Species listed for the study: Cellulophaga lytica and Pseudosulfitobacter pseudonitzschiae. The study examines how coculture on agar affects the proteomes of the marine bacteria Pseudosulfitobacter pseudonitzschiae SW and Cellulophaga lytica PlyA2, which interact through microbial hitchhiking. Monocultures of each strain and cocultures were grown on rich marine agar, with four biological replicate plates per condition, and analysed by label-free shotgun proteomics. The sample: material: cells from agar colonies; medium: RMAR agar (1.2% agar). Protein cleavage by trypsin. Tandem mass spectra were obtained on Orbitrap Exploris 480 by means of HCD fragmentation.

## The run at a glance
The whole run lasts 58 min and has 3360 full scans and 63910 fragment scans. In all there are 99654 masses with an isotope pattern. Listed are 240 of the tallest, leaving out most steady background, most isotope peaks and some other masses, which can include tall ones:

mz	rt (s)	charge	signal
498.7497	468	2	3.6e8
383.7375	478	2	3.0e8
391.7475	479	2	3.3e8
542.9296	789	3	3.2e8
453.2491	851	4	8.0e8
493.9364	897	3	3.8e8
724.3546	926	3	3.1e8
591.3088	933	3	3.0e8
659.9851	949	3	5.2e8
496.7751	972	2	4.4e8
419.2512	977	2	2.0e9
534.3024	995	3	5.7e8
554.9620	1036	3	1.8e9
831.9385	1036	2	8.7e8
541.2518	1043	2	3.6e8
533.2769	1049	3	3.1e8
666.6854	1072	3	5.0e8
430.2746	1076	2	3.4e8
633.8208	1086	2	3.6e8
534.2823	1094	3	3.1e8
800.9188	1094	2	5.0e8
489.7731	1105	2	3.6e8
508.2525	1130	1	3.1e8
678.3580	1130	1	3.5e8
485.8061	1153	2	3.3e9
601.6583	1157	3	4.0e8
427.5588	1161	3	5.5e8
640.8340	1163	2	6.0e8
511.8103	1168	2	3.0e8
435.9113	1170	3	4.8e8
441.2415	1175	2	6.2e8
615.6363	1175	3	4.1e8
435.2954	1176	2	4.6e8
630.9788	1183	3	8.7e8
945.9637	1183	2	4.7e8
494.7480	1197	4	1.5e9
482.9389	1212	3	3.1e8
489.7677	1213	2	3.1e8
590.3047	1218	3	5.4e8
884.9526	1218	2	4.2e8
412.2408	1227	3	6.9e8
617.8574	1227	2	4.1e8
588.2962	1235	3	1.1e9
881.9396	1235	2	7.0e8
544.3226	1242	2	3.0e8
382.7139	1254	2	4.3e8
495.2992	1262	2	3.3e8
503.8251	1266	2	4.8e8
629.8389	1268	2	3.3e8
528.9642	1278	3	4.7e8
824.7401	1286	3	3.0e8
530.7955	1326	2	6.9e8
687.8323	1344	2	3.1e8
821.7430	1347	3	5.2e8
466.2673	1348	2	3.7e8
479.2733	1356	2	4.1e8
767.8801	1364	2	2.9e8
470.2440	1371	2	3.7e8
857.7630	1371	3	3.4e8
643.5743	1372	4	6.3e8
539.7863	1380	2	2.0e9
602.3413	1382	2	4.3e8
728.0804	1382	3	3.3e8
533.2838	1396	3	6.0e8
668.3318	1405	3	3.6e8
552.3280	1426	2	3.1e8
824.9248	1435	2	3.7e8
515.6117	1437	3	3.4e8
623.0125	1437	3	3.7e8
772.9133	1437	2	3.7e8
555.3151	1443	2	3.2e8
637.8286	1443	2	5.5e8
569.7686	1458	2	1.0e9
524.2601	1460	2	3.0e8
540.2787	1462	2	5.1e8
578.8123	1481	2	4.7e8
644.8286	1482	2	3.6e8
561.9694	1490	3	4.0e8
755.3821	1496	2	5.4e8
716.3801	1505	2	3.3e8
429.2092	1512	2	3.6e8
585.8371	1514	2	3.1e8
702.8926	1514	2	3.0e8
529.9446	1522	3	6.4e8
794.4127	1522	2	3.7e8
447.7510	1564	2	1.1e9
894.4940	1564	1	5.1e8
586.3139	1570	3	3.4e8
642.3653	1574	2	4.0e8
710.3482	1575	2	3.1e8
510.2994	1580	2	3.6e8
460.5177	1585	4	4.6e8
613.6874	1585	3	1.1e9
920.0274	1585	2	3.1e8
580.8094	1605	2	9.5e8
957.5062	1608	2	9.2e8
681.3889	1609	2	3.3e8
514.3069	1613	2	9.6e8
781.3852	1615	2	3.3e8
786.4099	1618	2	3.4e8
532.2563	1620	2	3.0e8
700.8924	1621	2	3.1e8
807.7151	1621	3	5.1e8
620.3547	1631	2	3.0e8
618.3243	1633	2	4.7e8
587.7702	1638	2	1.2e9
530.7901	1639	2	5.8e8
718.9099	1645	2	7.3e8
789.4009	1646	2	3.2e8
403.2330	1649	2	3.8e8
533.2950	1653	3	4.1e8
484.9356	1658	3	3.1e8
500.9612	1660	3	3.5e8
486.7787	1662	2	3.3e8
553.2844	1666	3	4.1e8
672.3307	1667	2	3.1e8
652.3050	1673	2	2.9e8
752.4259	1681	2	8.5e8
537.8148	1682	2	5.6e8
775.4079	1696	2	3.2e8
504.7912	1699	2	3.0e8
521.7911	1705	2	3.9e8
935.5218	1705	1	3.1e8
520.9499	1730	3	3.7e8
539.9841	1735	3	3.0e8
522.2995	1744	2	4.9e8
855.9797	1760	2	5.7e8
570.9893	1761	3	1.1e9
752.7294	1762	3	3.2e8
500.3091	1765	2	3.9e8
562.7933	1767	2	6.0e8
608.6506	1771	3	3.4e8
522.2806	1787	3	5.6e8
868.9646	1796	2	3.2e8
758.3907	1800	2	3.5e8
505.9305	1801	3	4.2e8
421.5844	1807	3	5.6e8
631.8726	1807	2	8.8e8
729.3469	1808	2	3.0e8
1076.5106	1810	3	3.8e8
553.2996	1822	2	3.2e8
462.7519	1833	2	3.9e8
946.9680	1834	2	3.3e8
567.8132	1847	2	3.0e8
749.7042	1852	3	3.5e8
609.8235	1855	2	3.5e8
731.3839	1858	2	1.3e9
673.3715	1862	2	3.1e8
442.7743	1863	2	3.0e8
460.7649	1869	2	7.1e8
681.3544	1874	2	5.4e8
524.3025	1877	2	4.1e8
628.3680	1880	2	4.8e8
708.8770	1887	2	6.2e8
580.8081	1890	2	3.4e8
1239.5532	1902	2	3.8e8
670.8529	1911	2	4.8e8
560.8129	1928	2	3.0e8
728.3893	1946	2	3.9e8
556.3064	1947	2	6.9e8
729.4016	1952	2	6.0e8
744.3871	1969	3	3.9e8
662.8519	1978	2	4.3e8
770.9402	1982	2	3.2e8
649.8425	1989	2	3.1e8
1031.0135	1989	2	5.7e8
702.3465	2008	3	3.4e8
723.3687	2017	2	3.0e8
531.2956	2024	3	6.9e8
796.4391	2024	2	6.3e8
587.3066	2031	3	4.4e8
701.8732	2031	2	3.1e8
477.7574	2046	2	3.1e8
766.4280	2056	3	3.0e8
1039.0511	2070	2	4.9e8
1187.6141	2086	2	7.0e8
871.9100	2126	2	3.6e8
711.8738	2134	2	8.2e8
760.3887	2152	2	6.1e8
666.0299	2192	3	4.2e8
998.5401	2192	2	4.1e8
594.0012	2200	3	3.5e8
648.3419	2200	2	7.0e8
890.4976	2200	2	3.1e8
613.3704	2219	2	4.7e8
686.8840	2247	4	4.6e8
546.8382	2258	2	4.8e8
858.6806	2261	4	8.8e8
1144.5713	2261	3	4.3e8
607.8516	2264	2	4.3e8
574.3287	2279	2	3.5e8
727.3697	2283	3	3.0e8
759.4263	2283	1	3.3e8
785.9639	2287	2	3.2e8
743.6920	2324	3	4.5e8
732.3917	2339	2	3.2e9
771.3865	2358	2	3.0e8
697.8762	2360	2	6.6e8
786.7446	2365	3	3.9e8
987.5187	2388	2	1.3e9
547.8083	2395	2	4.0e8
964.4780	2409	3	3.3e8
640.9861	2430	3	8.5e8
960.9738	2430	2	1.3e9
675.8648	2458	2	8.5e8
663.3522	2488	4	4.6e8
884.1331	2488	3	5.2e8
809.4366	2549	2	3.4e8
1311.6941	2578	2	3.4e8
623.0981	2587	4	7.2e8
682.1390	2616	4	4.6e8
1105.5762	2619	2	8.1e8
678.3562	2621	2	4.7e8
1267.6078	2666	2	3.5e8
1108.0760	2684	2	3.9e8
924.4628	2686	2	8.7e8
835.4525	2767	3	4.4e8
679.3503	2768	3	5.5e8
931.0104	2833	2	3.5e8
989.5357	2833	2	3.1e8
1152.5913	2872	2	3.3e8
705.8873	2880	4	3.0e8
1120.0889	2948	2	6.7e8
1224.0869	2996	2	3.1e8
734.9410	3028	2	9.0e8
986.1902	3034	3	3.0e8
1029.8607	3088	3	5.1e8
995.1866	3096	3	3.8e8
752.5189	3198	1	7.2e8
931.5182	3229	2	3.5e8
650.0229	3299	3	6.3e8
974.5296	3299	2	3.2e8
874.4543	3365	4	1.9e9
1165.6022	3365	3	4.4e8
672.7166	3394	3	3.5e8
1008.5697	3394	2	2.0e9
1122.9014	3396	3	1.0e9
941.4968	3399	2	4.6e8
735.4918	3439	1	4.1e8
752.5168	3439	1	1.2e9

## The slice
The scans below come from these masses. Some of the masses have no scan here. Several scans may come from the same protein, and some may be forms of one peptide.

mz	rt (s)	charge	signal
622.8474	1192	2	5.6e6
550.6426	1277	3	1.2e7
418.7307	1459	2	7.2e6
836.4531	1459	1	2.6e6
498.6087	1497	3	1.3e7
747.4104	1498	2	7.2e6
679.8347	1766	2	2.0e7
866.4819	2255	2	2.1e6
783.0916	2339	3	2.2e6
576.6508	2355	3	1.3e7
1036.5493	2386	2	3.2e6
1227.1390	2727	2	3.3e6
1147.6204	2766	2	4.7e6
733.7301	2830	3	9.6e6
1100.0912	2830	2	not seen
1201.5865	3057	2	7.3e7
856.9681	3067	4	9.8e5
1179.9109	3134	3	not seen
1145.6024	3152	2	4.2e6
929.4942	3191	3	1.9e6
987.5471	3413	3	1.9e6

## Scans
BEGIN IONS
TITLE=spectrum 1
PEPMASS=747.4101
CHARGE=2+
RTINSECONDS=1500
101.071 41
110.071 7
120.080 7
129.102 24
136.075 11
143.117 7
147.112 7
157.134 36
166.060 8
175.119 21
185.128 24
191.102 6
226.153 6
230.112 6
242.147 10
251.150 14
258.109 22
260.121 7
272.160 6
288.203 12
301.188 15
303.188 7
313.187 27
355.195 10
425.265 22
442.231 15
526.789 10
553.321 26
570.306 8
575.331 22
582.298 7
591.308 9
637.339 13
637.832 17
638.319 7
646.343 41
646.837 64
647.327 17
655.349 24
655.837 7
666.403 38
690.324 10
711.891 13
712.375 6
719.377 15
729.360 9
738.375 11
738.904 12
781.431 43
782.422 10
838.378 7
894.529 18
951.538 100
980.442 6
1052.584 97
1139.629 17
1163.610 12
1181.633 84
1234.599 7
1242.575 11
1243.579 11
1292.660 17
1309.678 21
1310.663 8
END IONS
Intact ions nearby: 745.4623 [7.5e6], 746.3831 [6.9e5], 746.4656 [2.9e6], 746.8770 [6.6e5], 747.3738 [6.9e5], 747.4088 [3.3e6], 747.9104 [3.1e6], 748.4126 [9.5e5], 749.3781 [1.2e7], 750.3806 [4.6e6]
Potential peptides: {"ALQETGLDIQHIR": 0.99}
Source protein: Glucomannan 4-beta-mannosyltransferase (Celly_0819, F0RCW4)
Ion assignments: Imm-Q 101.071, Imm-H 110.071, a(2) 157.134, y(1) 175.119, b(2) 185.128, QE-CO internal 230.112, HI internal 251.150, QE internal 258.109, TGL internal 272.160, y(2) 288.203, b(3) 313.187, y(3) 425.265, b(4) 442.231, y(4) 553.321, y(11)-H2O++ 646.343, y(11)-NH3++ 646.837, y(11)++ 655.349, y(5) 666.403, y(12)++ 711.891, prec-NH3++ 738.904, y(6) 781.431, y(8) 951.538, y(9) 1052.584, y(10)-H2O 1163.610, y(10) 1181.633, y(11)-NH3 1292.660, y(11) 1309.678

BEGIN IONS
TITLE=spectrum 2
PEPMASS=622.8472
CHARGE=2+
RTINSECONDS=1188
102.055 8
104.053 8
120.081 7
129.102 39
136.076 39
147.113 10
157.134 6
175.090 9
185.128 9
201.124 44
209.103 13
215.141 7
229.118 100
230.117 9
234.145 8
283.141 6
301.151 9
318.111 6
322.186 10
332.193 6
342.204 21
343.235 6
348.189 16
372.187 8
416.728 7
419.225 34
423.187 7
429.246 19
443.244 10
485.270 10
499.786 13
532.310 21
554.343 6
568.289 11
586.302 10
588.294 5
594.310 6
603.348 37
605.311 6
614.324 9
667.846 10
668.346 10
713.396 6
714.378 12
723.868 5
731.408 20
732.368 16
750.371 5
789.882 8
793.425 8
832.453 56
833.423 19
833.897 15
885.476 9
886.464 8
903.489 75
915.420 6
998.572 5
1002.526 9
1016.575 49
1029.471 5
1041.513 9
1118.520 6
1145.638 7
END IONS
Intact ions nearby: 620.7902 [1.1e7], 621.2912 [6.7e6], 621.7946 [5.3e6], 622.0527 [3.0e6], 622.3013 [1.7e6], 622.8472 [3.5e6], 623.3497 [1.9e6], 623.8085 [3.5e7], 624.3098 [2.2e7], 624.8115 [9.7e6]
Potential peptides: {"VEIATQAIANSK": 0.99}
Source protein: Histidinol dehydrogenase (hisD, F0RCP3)
Ion assignments: Imm-E 102.055, y(1)-H2O 129.102, y(1) 147.113, IA-CO internal 157.134, IA internal 185.128, a(2) 201.124, b(2) 229.118, y(2) 234.145, ATQ-H2O internal 283.141, ATQ internal 301.151, b(3) 342.204, y(3) 348.189, ATQA internal 372.187, y(8)++ 416.728, y(4) 419.225, y(9)-H2O++ 443.244, y(10)-H2O++ 499.786, y(5) 532.310, y(6) 603.348, y(7)-NH3 714.378, y(7) 731.408, y(8) 832.453, y(9)-H2O 885.476, y(9)-NH3 886.464, y(9) 903.489, y(10)-H2O 998.572, y(10) 1016.575
Likely interfering peptide: AHLYTYASDEFEGRETGKPGQK/4 at m/z 621.80, with b(2) 209.103, b(3) 322.186, y(3) 332.193, y(4) 429.246, b(5) 586.302

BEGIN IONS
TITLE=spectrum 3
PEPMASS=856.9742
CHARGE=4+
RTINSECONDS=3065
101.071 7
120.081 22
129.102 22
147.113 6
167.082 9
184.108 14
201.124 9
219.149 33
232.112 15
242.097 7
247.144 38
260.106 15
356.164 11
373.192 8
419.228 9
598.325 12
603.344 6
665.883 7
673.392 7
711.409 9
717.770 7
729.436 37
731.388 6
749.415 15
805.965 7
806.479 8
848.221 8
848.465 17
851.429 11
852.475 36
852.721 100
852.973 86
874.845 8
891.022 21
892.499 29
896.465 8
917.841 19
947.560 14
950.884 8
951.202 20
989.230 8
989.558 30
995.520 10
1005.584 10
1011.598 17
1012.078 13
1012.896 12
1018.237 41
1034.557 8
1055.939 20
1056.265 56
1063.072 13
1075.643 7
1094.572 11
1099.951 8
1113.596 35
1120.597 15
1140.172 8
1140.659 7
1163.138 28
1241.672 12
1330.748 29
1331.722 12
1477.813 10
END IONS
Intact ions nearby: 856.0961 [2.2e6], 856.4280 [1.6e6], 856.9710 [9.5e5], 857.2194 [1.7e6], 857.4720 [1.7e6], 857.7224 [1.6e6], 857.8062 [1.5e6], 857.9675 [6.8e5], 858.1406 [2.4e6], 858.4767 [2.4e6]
Against scan 2, this peptide measures about 2180.19 Da heavier. Recurring here: that scan's y(1), y(4) and y(6).
Potential peptides: {"QMISDVETELEKQLAVLPRVEIATQAIANSK": 0.90}
Source protein: Histidinol dehydrogenase (hisD, F0RCP3)
Ion assignments: a(1) 101.071, y(1)-H2O 129.102, y(1) 147.113, a(2) 232.112, b(2)-H2O 242.097, b(2) 260.106, b(3)-NH3 356.164, b(3) 373.192, y(4) 419.228, y(6) 603.344, y(14)++ 749.415, y(15)++ 805.965, prec-H2O++++ 852.475, prec-NH3++++ 852.721, prec-NH3++++ isotope 852.973, y(24)+++ 874.845, y(17)++ 891.022, y(25)+++ 917.841, y(18)++ 947.560, y(26)+++ 950.884, y(27)+++ 989.230, y(19)++ 1011.598, y(28)+++ 1018.237, y(29)+++ 1055.939, y(29)+++ isotope 1056.265, y(20)++ 1075.643, y(21)++ 1140.172

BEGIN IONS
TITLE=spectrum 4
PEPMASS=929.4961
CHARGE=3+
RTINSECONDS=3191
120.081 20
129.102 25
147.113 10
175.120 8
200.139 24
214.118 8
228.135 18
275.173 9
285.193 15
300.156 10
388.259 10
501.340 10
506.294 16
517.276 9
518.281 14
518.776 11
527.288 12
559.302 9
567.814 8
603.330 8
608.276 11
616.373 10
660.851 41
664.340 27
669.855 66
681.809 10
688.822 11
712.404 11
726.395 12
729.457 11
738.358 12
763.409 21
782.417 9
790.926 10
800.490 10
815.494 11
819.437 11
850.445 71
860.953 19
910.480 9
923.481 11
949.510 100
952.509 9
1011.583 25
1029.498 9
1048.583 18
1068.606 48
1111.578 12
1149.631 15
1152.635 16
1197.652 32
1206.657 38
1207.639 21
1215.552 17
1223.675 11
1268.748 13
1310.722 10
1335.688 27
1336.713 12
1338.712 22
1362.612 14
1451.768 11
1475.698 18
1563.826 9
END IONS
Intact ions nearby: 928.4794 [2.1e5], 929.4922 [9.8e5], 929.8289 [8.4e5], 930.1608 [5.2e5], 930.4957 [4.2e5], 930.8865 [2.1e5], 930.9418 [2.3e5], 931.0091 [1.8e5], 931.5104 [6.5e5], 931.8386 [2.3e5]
Potential peptides: {"QVLERPTQTVADIEGTVVSVFNEVR": 0.99}
Source protein: Histidinol dehydrogenase (hisD, F0RCP3)
Ion assignments: Imm-F 120.081, y(1) 175.120, a(2) 200.139, b(2) 228.135, ADI internal 300.156, y(4) 517.276, b(9)-H2O++ 518.281, b(9)-NH3++ 518.776, b(9)++ 527.288, b(10)-H2O++ 567.814, b(11)-H2O++ 603.330, b(12)-H2O++ 660.851, y(5) 664.340, b(12)++ 669.855, b(13)++ 726.395, y(6) 763.409, y(14)++ 782.417, b(14)++ 790.926, b(15)++ 819.437, y(7) 850.445, b(16)-H2O++ 860.953, b(17)-H2O++ 910.480, prec-H2O+++ 923.481, y(8) 949.510, b(8) 952.509, y(9) 1048.583, y(10) 1149.631, b(10) 1152.635, y(11) 1206.657, b(11) 1223.675, y(12) 1335.688, b(12) 1338.712, b(13) 1451.768, y(14) 1563.826

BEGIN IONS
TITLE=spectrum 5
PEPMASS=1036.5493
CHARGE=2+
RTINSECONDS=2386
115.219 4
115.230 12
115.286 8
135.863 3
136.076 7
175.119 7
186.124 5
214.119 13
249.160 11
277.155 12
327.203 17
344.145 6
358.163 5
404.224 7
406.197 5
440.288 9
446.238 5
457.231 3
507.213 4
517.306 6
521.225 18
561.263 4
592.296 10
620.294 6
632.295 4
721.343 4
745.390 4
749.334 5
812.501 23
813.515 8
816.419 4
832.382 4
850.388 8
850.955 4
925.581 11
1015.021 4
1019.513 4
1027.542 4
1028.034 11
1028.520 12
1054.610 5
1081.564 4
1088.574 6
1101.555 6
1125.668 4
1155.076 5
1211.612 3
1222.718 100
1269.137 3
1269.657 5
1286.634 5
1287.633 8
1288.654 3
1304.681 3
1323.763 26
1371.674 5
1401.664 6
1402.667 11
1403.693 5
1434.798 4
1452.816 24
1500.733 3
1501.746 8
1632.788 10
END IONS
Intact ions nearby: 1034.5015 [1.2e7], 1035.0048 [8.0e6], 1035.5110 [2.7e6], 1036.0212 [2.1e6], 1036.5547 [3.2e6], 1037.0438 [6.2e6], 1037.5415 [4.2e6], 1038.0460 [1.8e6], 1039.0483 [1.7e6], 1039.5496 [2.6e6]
Potential peptides: {"YLEDVETPAELPVVISAAR": 0.99}
Source protein: Glucomannan 4-beta-mannosyltransferase (Celly_0819, F0RCW4)
Ion assignments: Imm-Y 136.076, y(1) 175.119, a(2) 249.160, b(2) 277.155, EDV internal 344.145, LED internal 358.163, y(4) 404.224, b(3) 406.197, LEDV internal 457.231, y(5) 517.306, b(4) 521.225, a(5) 592.296, b(5) 620.294, a(6) 721.343, b(6) 749.334, y(8) 812.501, b(7)-H2O 832.382, b(7) 850.388, y(9) 925.581, prec-H2O++ 1027.542, prec-NH3++ 1028.034, y(10) 1054.610, y(11) 1125.668, y(12) 1222.718, y(13) 1323.763, y(14)-H2O 1434.798, y(14) 1452.816
Likely interfering peptide: NVLIMVDGQGDLALADAAER/2 at m/z 1036.02, with b(2) 214.119, b(3) 327.203, b(4) 440.288, y(4) 446.238, y(5) 561.263, y(8) 816.419, y(11) 1101.555, y(13) 1286.634, y(14) 1401.664, y(15) 1500.733

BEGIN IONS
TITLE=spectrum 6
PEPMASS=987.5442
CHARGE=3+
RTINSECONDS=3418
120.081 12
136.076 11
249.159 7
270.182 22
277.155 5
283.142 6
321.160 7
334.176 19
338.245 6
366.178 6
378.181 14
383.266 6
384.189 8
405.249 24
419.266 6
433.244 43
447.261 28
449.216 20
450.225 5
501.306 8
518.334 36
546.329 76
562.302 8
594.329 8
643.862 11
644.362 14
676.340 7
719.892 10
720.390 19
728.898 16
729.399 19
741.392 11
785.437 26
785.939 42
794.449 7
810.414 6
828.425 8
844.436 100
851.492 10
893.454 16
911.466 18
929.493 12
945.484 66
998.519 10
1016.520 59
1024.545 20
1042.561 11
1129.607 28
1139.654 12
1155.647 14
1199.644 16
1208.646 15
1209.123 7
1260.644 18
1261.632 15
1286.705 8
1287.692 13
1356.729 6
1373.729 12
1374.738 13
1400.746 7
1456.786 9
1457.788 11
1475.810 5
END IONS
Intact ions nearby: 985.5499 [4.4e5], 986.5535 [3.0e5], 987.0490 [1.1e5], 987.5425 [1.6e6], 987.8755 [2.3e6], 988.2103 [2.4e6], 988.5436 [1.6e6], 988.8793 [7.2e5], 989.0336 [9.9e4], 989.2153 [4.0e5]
Potential peptides: {"VGLYIPGGTAPLFSTILMLATPANIAGC[+71.0371]K": 0.90}
Source protein: Histidinol dehydrogenase (hisD, F0RCP3)
Ion assignments: Imm-F 120.081, Imm-Y 136.076, LY-CO internal 249.159, b(3) 270.182, LY internal 277.155, PAN internal 283.142, y(2) 321.160, GLY internal 334.176, y(3) 378.181, TPAN internal 384.189, a(4) 405.249, b(4) 433.244, GLYI internal 447.261, y(4) 449.216, a(5) 518.334, b(5) 546.329, y(5) 562.302, y(6) 676.340, y(15)-H2O++ 785.437, y(15)-H2O++ isotope 785.939, y(8) 844.436, y(9) 945.484, y(10)-H2O 998.519, y(10) 1016.520, y(11) 1129.607, b(12) 1139.654, y(12) 1260.644, b(13) 1286.705, b(15)-H2O 1456.786, b(15)-H2O isotope 1457.788

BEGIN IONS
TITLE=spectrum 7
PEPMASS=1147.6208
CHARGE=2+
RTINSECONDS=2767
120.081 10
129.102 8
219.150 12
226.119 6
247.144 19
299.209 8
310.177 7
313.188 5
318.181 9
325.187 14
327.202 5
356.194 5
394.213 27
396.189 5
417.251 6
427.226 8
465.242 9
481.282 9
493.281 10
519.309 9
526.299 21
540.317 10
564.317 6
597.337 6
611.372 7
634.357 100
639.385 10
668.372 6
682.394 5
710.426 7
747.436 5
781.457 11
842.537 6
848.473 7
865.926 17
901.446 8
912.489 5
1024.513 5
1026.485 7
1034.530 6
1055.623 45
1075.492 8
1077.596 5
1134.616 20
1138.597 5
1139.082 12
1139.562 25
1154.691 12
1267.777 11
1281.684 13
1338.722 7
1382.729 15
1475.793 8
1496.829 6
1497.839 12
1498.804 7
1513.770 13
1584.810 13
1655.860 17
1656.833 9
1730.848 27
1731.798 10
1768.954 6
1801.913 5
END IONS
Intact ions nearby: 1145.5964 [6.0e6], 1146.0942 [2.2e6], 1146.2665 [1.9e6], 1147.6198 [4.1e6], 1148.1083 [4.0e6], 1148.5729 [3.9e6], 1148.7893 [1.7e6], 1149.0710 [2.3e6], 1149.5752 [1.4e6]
Potential peptides: {"VGGIQAIAAMTFGTQTIPQVYK": 0.99}
Source protein: Histidinol dehydrogenase (hisD, F0RCP3)
Ion assignments: Imm-F 120.081, a(2) 129.102, PQ internal 226.119, a(4) 299.209, y(2) 310.177, IQA internal 313.188, PQV internal 325.187, b(4) 327.202, GGIQ internal 356.194, b(6) 526.299, y(5) 634.357, b(7) 639.385, b(8) 710.426, y(6) 747.436, b(9) 781.457, b(10) 912.489, y(9) 1077.596, y(10) 1134.616, prec-H2O++ 1138.597, y(11) 1281.684, y(12) 1382.729, y(13) 1513.770, y(14) 1584.810, y(15) 1655.860

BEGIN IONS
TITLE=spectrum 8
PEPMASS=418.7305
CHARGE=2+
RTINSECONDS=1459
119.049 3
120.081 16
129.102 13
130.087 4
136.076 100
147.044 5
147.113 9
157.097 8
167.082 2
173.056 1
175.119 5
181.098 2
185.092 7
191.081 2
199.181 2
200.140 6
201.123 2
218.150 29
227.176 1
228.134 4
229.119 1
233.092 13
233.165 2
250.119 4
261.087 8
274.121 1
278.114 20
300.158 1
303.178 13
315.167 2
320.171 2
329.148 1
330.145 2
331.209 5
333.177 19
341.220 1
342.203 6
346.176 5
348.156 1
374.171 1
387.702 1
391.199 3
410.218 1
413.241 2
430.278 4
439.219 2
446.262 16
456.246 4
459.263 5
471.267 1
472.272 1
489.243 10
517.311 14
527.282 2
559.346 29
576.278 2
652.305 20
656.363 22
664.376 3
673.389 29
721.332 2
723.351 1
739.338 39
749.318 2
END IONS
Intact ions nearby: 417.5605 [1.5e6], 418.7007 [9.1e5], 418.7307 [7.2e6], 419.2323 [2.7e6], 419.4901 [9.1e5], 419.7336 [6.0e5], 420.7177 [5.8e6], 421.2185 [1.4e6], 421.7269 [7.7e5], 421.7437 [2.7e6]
Potential peptides: {"YNLLDAK": 0.99}
Source protein: Glucomannan 4-beta-mannosyltransferase (Celly_0819, F0RCW4)
Ion assignments: y(1)-H2O 129.102, y(1)-NH3 130.087, Imm-Y 136.076, y(1) 147.113, LL-CO internal 199.181, y(2)-H2O 200.140, y(2)-NH3 201.123, y(2) 218.150, LL internal 227.176, NL internal 228.134, LD internal 229.119, a(2) 250.119, b(2)-NH3 261.087, b(2) 278.114, LDA internal 300.158, y(3)-H2O 315.167, y(3) 333.177, NLL internal 341.220, LLD internal 342.203, b(3)-NH3 374.171, b(3) 391.199, prec-NH3++ 410.218, LLDA internal 413.241, y(4) 446.262, NLLD internal 456.246, y(5) 559.346, y(6)-NH3 656.363, y(6) 673.389

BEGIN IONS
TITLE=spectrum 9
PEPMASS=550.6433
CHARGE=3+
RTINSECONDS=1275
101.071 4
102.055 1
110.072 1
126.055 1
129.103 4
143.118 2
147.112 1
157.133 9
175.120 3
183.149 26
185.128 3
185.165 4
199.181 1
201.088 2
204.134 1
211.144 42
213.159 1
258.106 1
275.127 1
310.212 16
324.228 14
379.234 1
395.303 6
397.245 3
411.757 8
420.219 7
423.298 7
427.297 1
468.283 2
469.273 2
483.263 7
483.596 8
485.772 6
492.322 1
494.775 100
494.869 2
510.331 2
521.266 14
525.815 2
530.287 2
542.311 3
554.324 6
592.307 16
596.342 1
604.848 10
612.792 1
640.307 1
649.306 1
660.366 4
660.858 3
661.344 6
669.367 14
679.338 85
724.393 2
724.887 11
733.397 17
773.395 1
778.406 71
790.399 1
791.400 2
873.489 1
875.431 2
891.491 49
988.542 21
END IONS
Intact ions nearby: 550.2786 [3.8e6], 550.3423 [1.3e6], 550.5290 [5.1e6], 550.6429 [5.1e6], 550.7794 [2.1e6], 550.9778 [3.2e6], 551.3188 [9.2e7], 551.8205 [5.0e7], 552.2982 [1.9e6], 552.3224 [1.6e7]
Against scan 1, the neutral mass is about 156.10 Da heavier. The peaks in common include scan 1's b(2) and y(1). Shifted by that mass, divided by the ion's charge: that scan's y(11)++ to 733.397 (y(12)++ here).
Potential peptides: {"ALQETGLDIQHIRR": 0.90}
Source protein: Glucomannan 4-beta-mannosyltransferase (Celly_0819, F0RCW4)
Ion assignments: Imm-Q 101.071, Imm-E 102.055, Imm-H 110.072, a(2) 157.133, y(1) 175.120, b(2) 185.128, y(6)++ 411.757, y(7)++ 469.273, y(8)++ 525.815, y(9)++ 554.324, y(10)-NH3++ 596.342, y(10)++ 604.848, y(11)-H2O++ 660.366, y(11)-NH3++ 660.858, y(11)++ 669.367, y(12)-H2O++ 724.393, y(12)-NH3++ 724.887, y(12)++ 733.397
Likely interfering peptide: IPLVSATGSTR/2 at m/z 551.32, with b(2) 211.144, b(3) 324.228, y(4) 420.219, b(4) 423.298, b(5) 510.331, y(5) 521.266, y(6) 592.307, y(7) 679.338, y(8) 778.406, y(9) 891.491, y(10) 988.542

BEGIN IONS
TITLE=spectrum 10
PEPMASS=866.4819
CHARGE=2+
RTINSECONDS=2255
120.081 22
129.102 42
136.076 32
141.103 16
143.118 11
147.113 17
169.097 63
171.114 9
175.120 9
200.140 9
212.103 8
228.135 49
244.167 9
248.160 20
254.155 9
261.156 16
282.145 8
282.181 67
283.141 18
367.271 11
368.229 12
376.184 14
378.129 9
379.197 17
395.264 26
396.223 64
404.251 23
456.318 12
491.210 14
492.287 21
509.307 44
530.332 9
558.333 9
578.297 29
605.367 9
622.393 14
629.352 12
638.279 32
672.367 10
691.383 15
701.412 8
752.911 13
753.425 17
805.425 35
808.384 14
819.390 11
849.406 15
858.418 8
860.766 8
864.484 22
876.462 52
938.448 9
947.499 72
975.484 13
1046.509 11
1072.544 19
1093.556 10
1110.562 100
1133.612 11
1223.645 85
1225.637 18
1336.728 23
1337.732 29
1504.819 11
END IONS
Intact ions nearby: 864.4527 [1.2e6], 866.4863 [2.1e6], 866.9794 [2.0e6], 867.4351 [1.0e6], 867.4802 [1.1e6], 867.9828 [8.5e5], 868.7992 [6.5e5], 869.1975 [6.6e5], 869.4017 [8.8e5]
Potential peptides: {"INPAILYAANLC[+71.0371]GVTK": 0.90}
Source protein: Histidinol dehydrogenase (hisD, F0RCP3)
Ion assignments: y(1)-H2O 129.102, Imm-Y 136.076, PA-CO internal 141.103, y(1) 147.113, PA internal 169.097, a(2) 200.140, NP internal 212.103, b(2) 228.135, y(2) 248.160, PAI internal 282.181, NPA internal 283.141, a(4) 368.229, b(4)-NH3 379.197, PAIL internal 395.264, b(4) 396.223, y(4) 404.251, b(5)-NH3 492.287, b(5) 509.307, PAILY internal 558.333, y(5) 578.297, b(6)-NH3 605.367, b(6) 622.393, y(6) 691.383, y(14)++ 752.911, y(7) 805.425, y(8) 876.462, y(9) 947.499, y(10) 1110.562, y(11) 1223.645, y(12) 1336.728, y(12) isotope 1337.732, y(14) 1504.819

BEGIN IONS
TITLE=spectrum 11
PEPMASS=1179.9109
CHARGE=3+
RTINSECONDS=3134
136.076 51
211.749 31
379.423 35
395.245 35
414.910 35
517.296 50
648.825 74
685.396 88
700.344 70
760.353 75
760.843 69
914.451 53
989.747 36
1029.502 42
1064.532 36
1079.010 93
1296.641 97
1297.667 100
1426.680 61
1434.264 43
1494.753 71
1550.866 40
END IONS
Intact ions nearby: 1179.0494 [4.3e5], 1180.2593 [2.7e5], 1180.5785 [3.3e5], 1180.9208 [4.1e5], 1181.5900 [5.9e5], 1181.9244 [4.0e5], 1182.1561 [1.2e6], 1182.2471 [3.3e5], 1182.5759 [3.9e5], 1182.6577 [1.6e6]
Potential peptides: {"TSFSVDAETLDQATAYVLSIEPAVDNDPAPATTK": 0.60}
Source protein: Anti-sigma K factor RskA C-terminal domain-containing protein (Celly_2949, F0RCA2), if the peptide is right
Ion assignments: Imm-Y 136.076, y(5) 517.296, y(13)++ 648.825, y(7) 685.396, y(9) 914.451, y(10) 1029.502, y(13) 1296.641

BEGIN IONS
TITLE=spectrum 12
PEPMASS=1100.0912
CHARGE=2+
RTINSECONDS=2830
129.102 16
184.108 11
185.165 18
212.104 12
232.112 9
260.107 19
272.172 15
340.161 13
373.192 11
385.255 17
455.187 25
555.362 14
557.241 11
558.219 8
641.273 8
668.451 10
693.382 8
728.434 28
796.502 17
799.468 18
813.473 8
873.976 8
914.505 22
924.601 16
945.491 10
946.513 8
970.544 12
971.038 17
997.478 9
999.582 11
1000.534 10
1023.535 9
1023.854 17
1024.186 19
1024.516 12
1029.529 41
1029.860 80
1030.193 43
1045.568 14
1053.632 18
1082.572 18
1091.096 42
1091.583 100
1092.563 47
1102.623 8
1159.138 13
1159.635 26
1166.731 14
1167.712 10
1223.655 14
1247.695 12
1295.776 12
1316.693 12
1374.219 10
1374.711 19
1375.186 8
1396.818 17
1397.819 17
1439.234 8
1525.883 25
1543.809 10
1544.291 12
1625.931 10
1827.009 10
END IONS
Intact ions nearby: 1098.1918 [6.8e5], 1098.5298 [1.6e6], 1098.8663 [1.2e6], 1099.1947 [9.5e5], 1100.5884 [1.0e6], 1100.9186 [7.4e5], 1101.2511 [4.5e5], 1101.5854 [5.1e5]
Potential peptides: {"QMISDVETELEKQLAVLPR": 0.99}
Source protein: Histidinol dehydrogenase (hisD, F0RCP3)
Ion assignments: a(2) 232.112, b(2) 260.107, y(2) 272.172, b(3) 373.192, y(3) 385.255, y(5) 555.362, b(5)-H2O 557.241, b(5)-NH3 558.219, y(6) 668.451, y(7) 796.502, y(8) 924.601, y(17)++ 970.544, y(17)++ isotope 971.038, y(9) 1053.632, prec-H2O++ 1091.096, prec-NH3++ 1091.583, y(10) 1166.731, y(11) 1295.776, y(12) 1396.818, y(12) isotope 1397.819, y(13) 1525.883, y(16) 1827.009

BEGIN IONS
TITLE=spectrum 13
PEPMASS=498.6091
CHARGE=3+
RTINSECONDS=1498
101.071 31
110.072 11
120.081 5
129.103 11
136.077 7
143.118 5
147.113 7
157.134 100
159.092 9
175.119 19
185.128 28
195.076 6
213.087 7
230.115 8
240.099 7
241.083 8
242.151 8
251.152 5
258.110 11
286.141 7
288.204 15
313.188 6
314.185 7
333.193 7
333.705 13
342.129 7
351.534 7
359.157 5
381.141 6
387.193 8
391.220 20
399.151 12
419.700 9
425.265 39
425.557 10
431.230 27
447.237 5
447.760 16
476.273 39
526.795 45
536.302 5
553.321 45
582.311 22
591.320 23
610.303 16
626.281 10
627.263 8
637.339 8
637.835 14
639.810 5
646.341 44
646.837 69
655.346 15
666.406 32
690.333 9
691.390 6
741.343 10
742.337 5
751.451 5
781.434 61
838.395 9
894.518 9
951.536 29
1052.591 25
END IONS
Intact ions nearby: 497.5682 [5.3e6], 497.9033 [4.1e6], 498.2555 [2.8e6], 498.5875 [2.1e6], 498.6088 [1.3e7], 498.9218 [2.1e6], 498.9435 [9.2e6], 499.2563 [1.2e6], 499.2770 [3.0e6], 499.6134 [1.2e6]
Same neutral mass as scan 1, at another charge and at about the same time. The peaks in common include scan 1's y(2), y(3), y(4), y(5), y(6), y(8), y(9) and y(11)++.
Potential peptides: {"ALQETGLDIQHIR": 0.99}
Source protein: Glucomannan 4-beta-mannosyltransferase (Celly_0819, F0RCW4)
Ion assignments: Imm-Q 101.071, Imm-H 110.072, a(2) 157.134, y(1) 175.119, b(2) 185.128, QE-CO internal 230.115, QE-H2O internal 240.099, LQ internal 242.151, HI internal 251.152, QE internal 258.110, GLD internal 286.141, y(2) 288.204, b(3) 313.188, y(5)++ 333.705, QET internal 359.157, y(6)++ 391.220, y(3) 425.265, y(7)++ 447.760, y(8)++ 476.273, y(9)++ 526.795, y(4)-NH3 536.302, y(4) 553.321, y(10)-H2O++ 582.311, y(10)++ 591.320, y(11)-H2O++ 646.341, y(11)-NH3++ 646.837, y(11)++ 655.346, y(5) 666.406, y(6) 781.434, y(7) 894.518, y(8) 951.536, y(9) 1052.591

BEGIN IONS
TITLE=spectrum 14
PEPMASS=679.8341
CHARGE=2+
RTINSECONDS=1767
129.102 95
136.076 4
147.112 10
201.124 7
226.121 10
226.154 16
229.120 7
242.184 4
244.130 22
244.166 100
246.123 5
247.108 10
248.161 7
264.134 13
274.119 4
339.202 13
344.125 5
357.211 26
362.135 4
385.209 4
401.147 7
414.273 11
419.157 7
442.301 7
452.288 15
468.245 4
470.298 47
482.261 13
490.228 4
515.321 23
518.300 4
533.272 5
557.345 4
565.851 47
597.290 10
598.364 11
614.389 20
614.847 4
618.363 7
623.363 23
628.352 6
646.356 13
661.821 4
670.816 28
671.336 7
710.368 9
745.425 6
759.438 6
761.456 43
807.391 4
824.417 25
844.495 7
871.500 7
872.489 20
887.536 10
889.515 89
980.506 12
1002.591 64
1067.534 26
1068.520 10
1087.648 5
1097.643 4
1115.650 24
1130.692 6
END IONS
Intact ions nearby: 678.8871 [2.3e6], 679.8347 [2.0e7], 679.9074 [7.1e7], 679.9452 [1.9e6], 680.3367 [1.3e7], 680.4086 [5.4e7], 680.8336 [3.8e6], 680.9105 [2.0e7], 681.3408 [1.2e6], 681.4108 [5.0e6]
Potential peptides: {"QYSGVNLDSFTK": 0.99}
Source protein: Histidinol dehydrogenase (hisD, F0RCP3)
Ion assignments: y(1)-H2O 129.102, Imm-Y 136.076, y(1) 147.112, y(2) 248.161, a(2) 264.134, b(2)-H2O 274.119, b(3)-NH3 362.135, b(4)-NH3 419.157, y(4) 482.261, y(5) 597.290, y(6) 710.368, y(7)-NH3 807.391, y(7) 824.417, y(9) 980.506, y(10) 1067.534
Likely interfering peptide: LDKIQFVTGLPK/2 at m/z 679.91, with b(2) 229.120, y(2) 244.166, b(3) 357.211, y(4) 414.273, b(4) 470.298, y(5) 515.321, y(6) 614.389, b(6) 745.425, y(7) 761.456, b(7) 844.495, y(8) 889.515, b(10) 1115.650, y(10) 1130.692

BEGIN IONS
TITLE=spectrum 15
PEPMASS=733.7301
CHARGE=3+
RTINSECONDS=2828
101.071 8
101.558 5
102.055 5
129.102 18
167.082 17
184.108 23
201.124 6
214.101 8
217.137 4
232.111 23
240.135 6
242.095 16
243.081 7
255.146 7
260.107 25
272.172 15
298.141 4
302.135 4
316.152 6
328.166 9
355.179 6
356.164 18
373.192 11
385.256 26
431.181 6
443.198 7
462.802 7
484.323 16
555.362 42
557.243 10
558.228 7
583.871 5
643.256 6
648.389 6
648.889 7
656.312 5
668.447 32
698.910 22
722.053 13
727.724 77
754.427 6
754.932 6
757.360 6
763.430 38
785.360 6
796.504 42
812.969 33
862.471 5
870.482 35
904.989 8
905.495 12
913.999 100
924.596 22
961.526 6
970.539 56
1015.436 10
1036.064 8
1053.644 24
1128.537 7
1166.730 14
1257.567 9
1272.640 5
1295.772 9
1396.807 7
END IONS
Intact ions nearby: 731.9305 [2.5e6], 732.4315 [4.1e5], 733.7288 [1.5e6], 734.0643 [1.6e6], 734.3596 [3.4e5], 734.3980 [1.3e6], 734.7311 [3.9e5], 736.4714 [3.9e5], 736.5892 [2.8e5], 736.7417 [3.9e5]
The same neutral mass as scan 12, in a different charge state and at about the same time. Recurring here: scan 12's y(6), y(7), y(8), y(9), y(10), y(11), y(12) and y(17)++.
Potential peptides: {"QMISDVETELEKQLAVLPR": 0.99}
Source protein: Histidinol dehydrogenase (hisD, F0RCP3)
Ion assignments: a(1) 101.071, Imm-E 102.055, IS internal 201.124, a(2) 232.111, b(2)-H2O 242.095, b(2)-NH3 243.081, y(2)-NH3 255.146, b(2) 260.107, y(2) 272.172, ISD-H2O internal 298.141, SDV internal 302.135, ISD internal 316.152, b(3)-H2O 355.179, b(3)-NH3 356.164, b(3) 373.192, y(3) 385.256, SDVE internal 431.181, b(4)-NH3 443.198, y(8)++ 462.802, y(4) 484.323, y(5) 555.362, b(5)-H2O 557.243, b(5)-NH3 558.228, y(10)++ 583.871, y(11)++ 648.389, y(11)++ isotope 648.889, b(6)-H2O 656.312, y(6) 668.447, y(12)++ 698.910, prec-H2O+++ 727.724, y(13)-H2O++ 754.427, y(13)-H2O++ isotope 754.932, b(13)-H2O++ 757.360, y(13)++ 763.430, b(7)-H2O 785.360, y(7) 796.504, y(14)++ 812.969, y(15)++ 870.482, y(16)-H2O++ 904.989, y(16)-H2O++ isotope 905.495, y(16)++ 913.999, y(8) 924.596, y(17)-H2O++ 961.526, y(17)++ 970.539, b(9)-H2O 1015.436, y(18)++ 1036.064, y(9) 1053.644, b(10)-H2O 1128.537, y(10) 1166.730, b(11)-H2O 1257.567, y(11) 1295.772, y(12) 1396.807

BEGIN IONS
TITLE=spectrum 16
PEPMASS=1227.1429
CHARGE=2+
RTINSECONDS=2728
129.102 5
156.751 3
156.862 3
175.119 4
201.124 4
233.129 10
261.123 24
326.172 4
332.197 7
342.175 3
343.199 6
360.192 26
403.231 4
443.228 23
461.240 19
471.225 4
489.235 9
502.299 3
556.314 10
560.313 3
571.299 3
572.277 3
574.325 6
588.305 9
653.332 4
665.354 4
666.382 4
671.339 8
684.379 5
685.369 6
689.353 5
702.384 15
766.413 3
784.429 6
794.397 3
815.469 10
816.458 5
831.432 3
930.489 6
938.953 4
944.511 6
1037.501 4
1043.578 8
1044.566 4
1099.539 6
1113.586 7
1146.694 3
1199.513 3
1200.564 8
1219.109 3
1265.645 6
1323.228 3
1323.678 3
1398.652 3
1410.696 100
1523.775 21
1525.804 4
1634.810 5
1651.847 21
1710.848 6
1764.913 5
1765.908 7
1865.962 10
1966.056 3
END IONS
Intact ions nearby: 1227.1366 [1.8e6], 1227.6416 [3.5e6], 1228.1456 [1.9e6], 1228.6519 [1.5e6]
Potential peptides: {"EVPYVTIQLPIYNEEYVVER": 0.99}
Source protein: Glucomannan 4-beta-mannosyltransferase (Celly_0819, F0RCW4)
Ion assignments: y(1) 175.119, a(2) 201.124, PY-CO internal 233.129, PY internal 261.123, b(3) 326.172, TIQ internal 343.199, VPY internal 360.192, y(3) 403.231, a(4) 461.240, b(4)-H2O 471.225, b(4) 489.235, y(4) 502.299, a(5) 560.313, PYVTI internal 574.325, b(5) 588.305, y(5) 665.354, b(6)-H2O 671.339, b(6) 689.353, PYVTIQ internal 702.384, b(7)-H2O 784.429, y(6) 794.397, b(8) 930.489, y(8) 1037.501, b(9) 1043.578, y(9) 1200.564, y(11) 1410.696, y(12) 1523.775, y(13)-NH3 1634.810, y(13) 1651.847, y(14) 1764.913, y(14) isotope 1765.908, y(15) 1865.962

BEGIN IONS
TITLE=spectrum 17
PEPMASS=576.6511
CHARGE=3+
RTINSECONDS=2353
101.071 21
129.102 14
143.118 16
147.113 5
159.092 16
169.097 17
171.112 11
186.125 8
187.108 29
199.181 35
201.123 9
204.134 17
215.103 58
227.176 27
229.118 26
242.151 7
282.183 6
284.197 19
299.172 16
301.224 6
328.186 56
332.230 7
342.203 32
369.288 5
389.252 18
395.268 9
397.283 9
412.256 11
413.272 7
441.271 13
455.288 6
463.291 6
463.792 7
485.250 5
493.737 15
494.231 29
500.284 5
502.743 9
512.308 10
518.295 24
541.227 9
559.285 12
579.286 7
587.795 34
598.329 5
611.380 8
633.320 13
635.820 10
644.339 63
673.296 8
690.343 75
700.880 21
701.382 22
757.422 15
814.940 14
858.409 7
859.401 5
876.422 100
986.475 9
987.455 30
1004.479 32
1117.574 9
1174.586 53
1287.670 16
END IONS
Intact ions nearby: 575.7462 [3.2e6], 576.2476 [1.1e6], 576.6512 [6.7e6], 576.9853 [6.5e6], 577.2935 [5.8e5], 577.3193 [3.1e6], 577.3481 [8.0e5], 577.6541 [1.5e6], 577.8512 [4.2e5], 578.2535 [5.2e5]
Potential peptides: no peptide assigned

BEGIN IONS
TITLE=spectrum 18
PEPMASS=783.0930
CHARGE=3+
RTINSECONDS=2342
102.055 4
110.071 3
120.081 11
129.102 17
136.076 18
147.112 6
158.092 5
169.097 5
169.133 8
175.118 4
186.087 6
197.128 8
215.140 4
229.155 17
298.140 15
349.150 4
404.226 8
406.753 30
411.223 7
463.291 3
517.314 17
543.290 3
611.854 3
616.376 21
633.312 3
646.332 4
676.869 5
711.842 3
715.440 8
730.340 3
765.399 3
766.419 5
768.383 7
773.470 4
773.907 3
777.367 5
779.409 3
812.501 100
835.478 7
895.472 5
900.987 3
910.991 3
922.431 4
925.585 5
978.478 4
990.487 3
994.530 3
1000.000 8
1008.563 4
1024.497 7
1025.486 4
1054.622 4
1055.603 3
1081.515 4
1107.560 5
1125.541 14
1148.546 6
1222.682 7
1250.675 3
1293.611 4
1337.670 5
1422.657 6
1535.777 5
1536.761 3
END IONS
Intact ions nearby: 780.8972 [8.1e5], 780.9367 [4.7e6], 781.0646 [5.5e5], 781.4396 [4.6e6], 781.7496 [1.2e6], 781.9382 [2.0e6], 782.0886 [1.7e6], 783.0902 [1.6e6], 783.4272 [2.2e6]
Compared with scan 5, this peptide measures about 275.17 Da heavier. Shared peaks include scan 5's y(1), y(4), y(5), y(8), y(9) and y(10). Shifted by that mass: that scan's b(5) to 895.472 (b(7) here), b(6) to 1024.497 (b(8) here), b(7) to 1125.541 (b(9) here).
Potential peptides: {"FKYLEDVETPAELPVVISAAR": 0.99}
Source protein: Glucomannan 4-beta-mannosyltransferase (Celly_0819, F0RCW4)
Ion assignments: Imm-E 102.055, Imm-F 120.081, Imm-Y 136.076, y(1)-NH3 158.092, PA internal 169.097, PV-CO internal 169.133, y(1) 175.118, PV internal 197.128, PAE internal 298.140, y(4) 404.226, y(8)++ 406.753, PAEL internal 411.223, y(9)++ 463.291, y(5) 517.314, y(12)++ 611.854, y(6) 616.376, b(12)++ 711.842, y(7) 715.440, b(13)++ 768.383, y(8) 812.501, b(7) 895.472, y(9) 925.585, b(8) 1024.497, y(10) 1054.622, b(9) 1125.541, b(11) 1293.611, b(12) 1422.657, b(13) 1535.777

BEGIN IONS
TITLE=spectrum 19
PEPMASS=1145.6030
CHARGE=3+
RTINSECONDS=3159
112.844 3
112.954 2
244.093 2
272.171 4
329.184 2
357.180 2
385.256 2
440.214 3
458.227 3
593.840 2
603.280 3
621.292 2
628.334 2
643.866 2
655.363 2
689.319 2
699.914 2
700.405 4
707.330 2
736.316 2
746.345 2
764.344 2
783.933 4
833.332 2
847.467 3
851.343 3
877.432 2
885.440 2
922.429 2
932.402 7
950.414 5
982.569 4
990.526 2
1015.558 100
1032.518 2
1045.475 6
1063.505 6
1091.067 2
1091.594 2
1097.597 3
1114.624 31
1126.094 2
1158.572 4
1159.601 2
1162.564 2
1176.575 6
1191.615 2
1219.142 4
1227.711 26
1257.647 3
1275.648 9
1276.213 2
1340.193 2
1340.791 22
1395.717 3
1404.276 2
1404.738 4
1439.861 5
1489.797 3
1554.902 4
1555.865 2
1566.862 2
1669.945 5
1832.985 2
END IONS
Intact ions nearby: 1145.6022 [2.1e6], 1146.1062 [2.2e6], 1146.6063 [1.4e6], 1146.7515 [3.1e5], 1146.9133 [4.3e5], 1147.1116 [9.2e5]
Potential peptides: {"ISEQGIKEIGEAIELMADAEGLQAHKNAVTLR": 0.60}
Source protein: Histidinol dehydrogenase (hisD, F0RCP3), if the peptide is right
Ion assignments: b(4)-H2O 440.214, b(4) 458.227, b(6) 628.334, y(16)++ 847.467, y(21)++ 1126.094, y(23)++ 1219.142, y(24)++ 1275.648, y(25)++ 1340.193, y(26)-NH3++ 1395.717, y(26)++ 1404.276, y(14)-H2O 1489.797

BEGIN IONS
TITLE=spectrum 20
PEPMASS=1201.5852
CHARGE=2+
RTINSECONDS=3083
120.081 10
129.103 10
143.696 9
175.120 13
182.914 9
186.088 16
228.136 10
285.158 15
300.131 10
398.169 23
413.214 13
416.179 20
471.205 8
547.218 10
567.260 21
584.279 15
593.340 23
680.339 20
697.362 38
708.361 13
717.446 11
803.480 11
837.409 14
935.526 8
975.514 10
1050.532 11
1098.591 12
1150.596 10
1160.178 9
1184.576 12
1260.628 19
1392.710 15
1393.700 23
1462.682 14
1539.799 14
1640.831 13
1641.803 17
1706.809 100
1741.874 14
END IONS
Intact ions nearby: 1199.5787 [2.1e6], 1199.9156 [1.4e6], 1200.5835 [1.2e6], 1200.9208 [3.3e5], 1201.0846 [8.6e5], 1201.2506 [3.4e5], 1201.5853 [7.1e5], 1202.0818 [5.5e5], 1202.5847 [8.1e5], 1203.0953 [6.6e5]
Potential peptides: no confident match

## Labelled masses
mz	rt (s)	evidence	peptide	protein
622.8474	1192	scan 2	VEIATQAIANSK	hisD
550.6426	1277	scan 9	ALQETGLDIQHIRR	Glucomannan 4-beta-mannosyltransferase (F0RCW4)
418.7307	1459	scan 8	YNLLDAK	Glucomannan 4-beta-mannosyltransferase (F0RCW4)
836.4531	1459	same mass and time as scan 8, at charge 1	YNLLDAK	Glucomannan 4-beta-mannosyltransferase (F0RCW4)
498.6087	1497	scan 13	ALQETGLDIQHIR	Glucomannan 4-beta-mannosyltransferase (F0RCW4)
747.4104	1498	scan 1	ALQETGLDIQHIR	Glucomannan 4-beta-mannosyltransferase (F0RCW4)
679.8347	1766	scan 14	QYSGVNLDSFTK	hisD
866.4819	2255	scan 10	INPAILYAANLC[+71.0371]GVTK	hisD
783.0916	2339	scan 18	FKYLEDVETPAELPVVISAAR	Glucomannan 4-beta-mannosyltransferase (F0RCW4)
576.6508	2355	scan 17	unassigned	-
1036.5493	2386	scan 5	YLEDVETPAELPVVISAAR	Glucomannan 4-beta-mannosyltransferase (F0RCW4)
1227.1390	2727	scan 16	EVPYVTIQLPIYNEEYVVER	Glucomannan 4-beta-mannosyltransferase (F0RCW4)
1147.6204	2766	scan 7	VGGIQAIAAMTFGTQTIPQVYK	hisD
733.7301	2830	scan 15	QMISDVETELEKQLAVLPR	hisD
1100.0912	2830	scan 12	QMISDVETELEKQLAVLPR	hisD
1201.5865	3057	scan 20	unassigned	-
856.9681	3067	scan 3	QMISDVETELEKQLAVLPRVEIATQAIANSK	hisD
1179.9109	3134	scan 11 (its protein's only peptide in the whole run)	TSFSVDAETLDQATAYVLSIEPAVDNDPAPATTK (uncertain)	Anti-sigma K factor RskA C-terminal domain-containing protein (F0RCA2), if the peptide is right (rests on one peptide)
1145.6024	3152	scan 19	ISEQGIKEIGEAIELMADAEGLQAHKNAVTLR (uncertain)	hisD, if the peptide is right
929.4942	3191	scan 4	QVLERPTQTVADIEGTVVSVFNEVR	hisD
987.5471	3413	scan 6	VGLYIPGGTAPLFSTILMLATPANIAGC[+71.0371]K	hisD

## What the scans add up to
- Scans 1, 5, 8, 9, 13, 16 and 18: 6 peptides of Glucomannan 4-beta-mannosyltransferase (Celly_0819, F0RCW4). These scans cover residues 47-73, 110-123 and 257-277 of its 494 residues.
- Scans 2, 3, 4, 6, 7, 10, 12, 14 and 15: 8 peptides of Histidinol dehydrogenase (hisD, F0RCP3). These scans cover residues 14-38, 121-149, 163-178, 182-203, 272-302 and 373-384 of its 427 residues. Scan 19 may belong here too.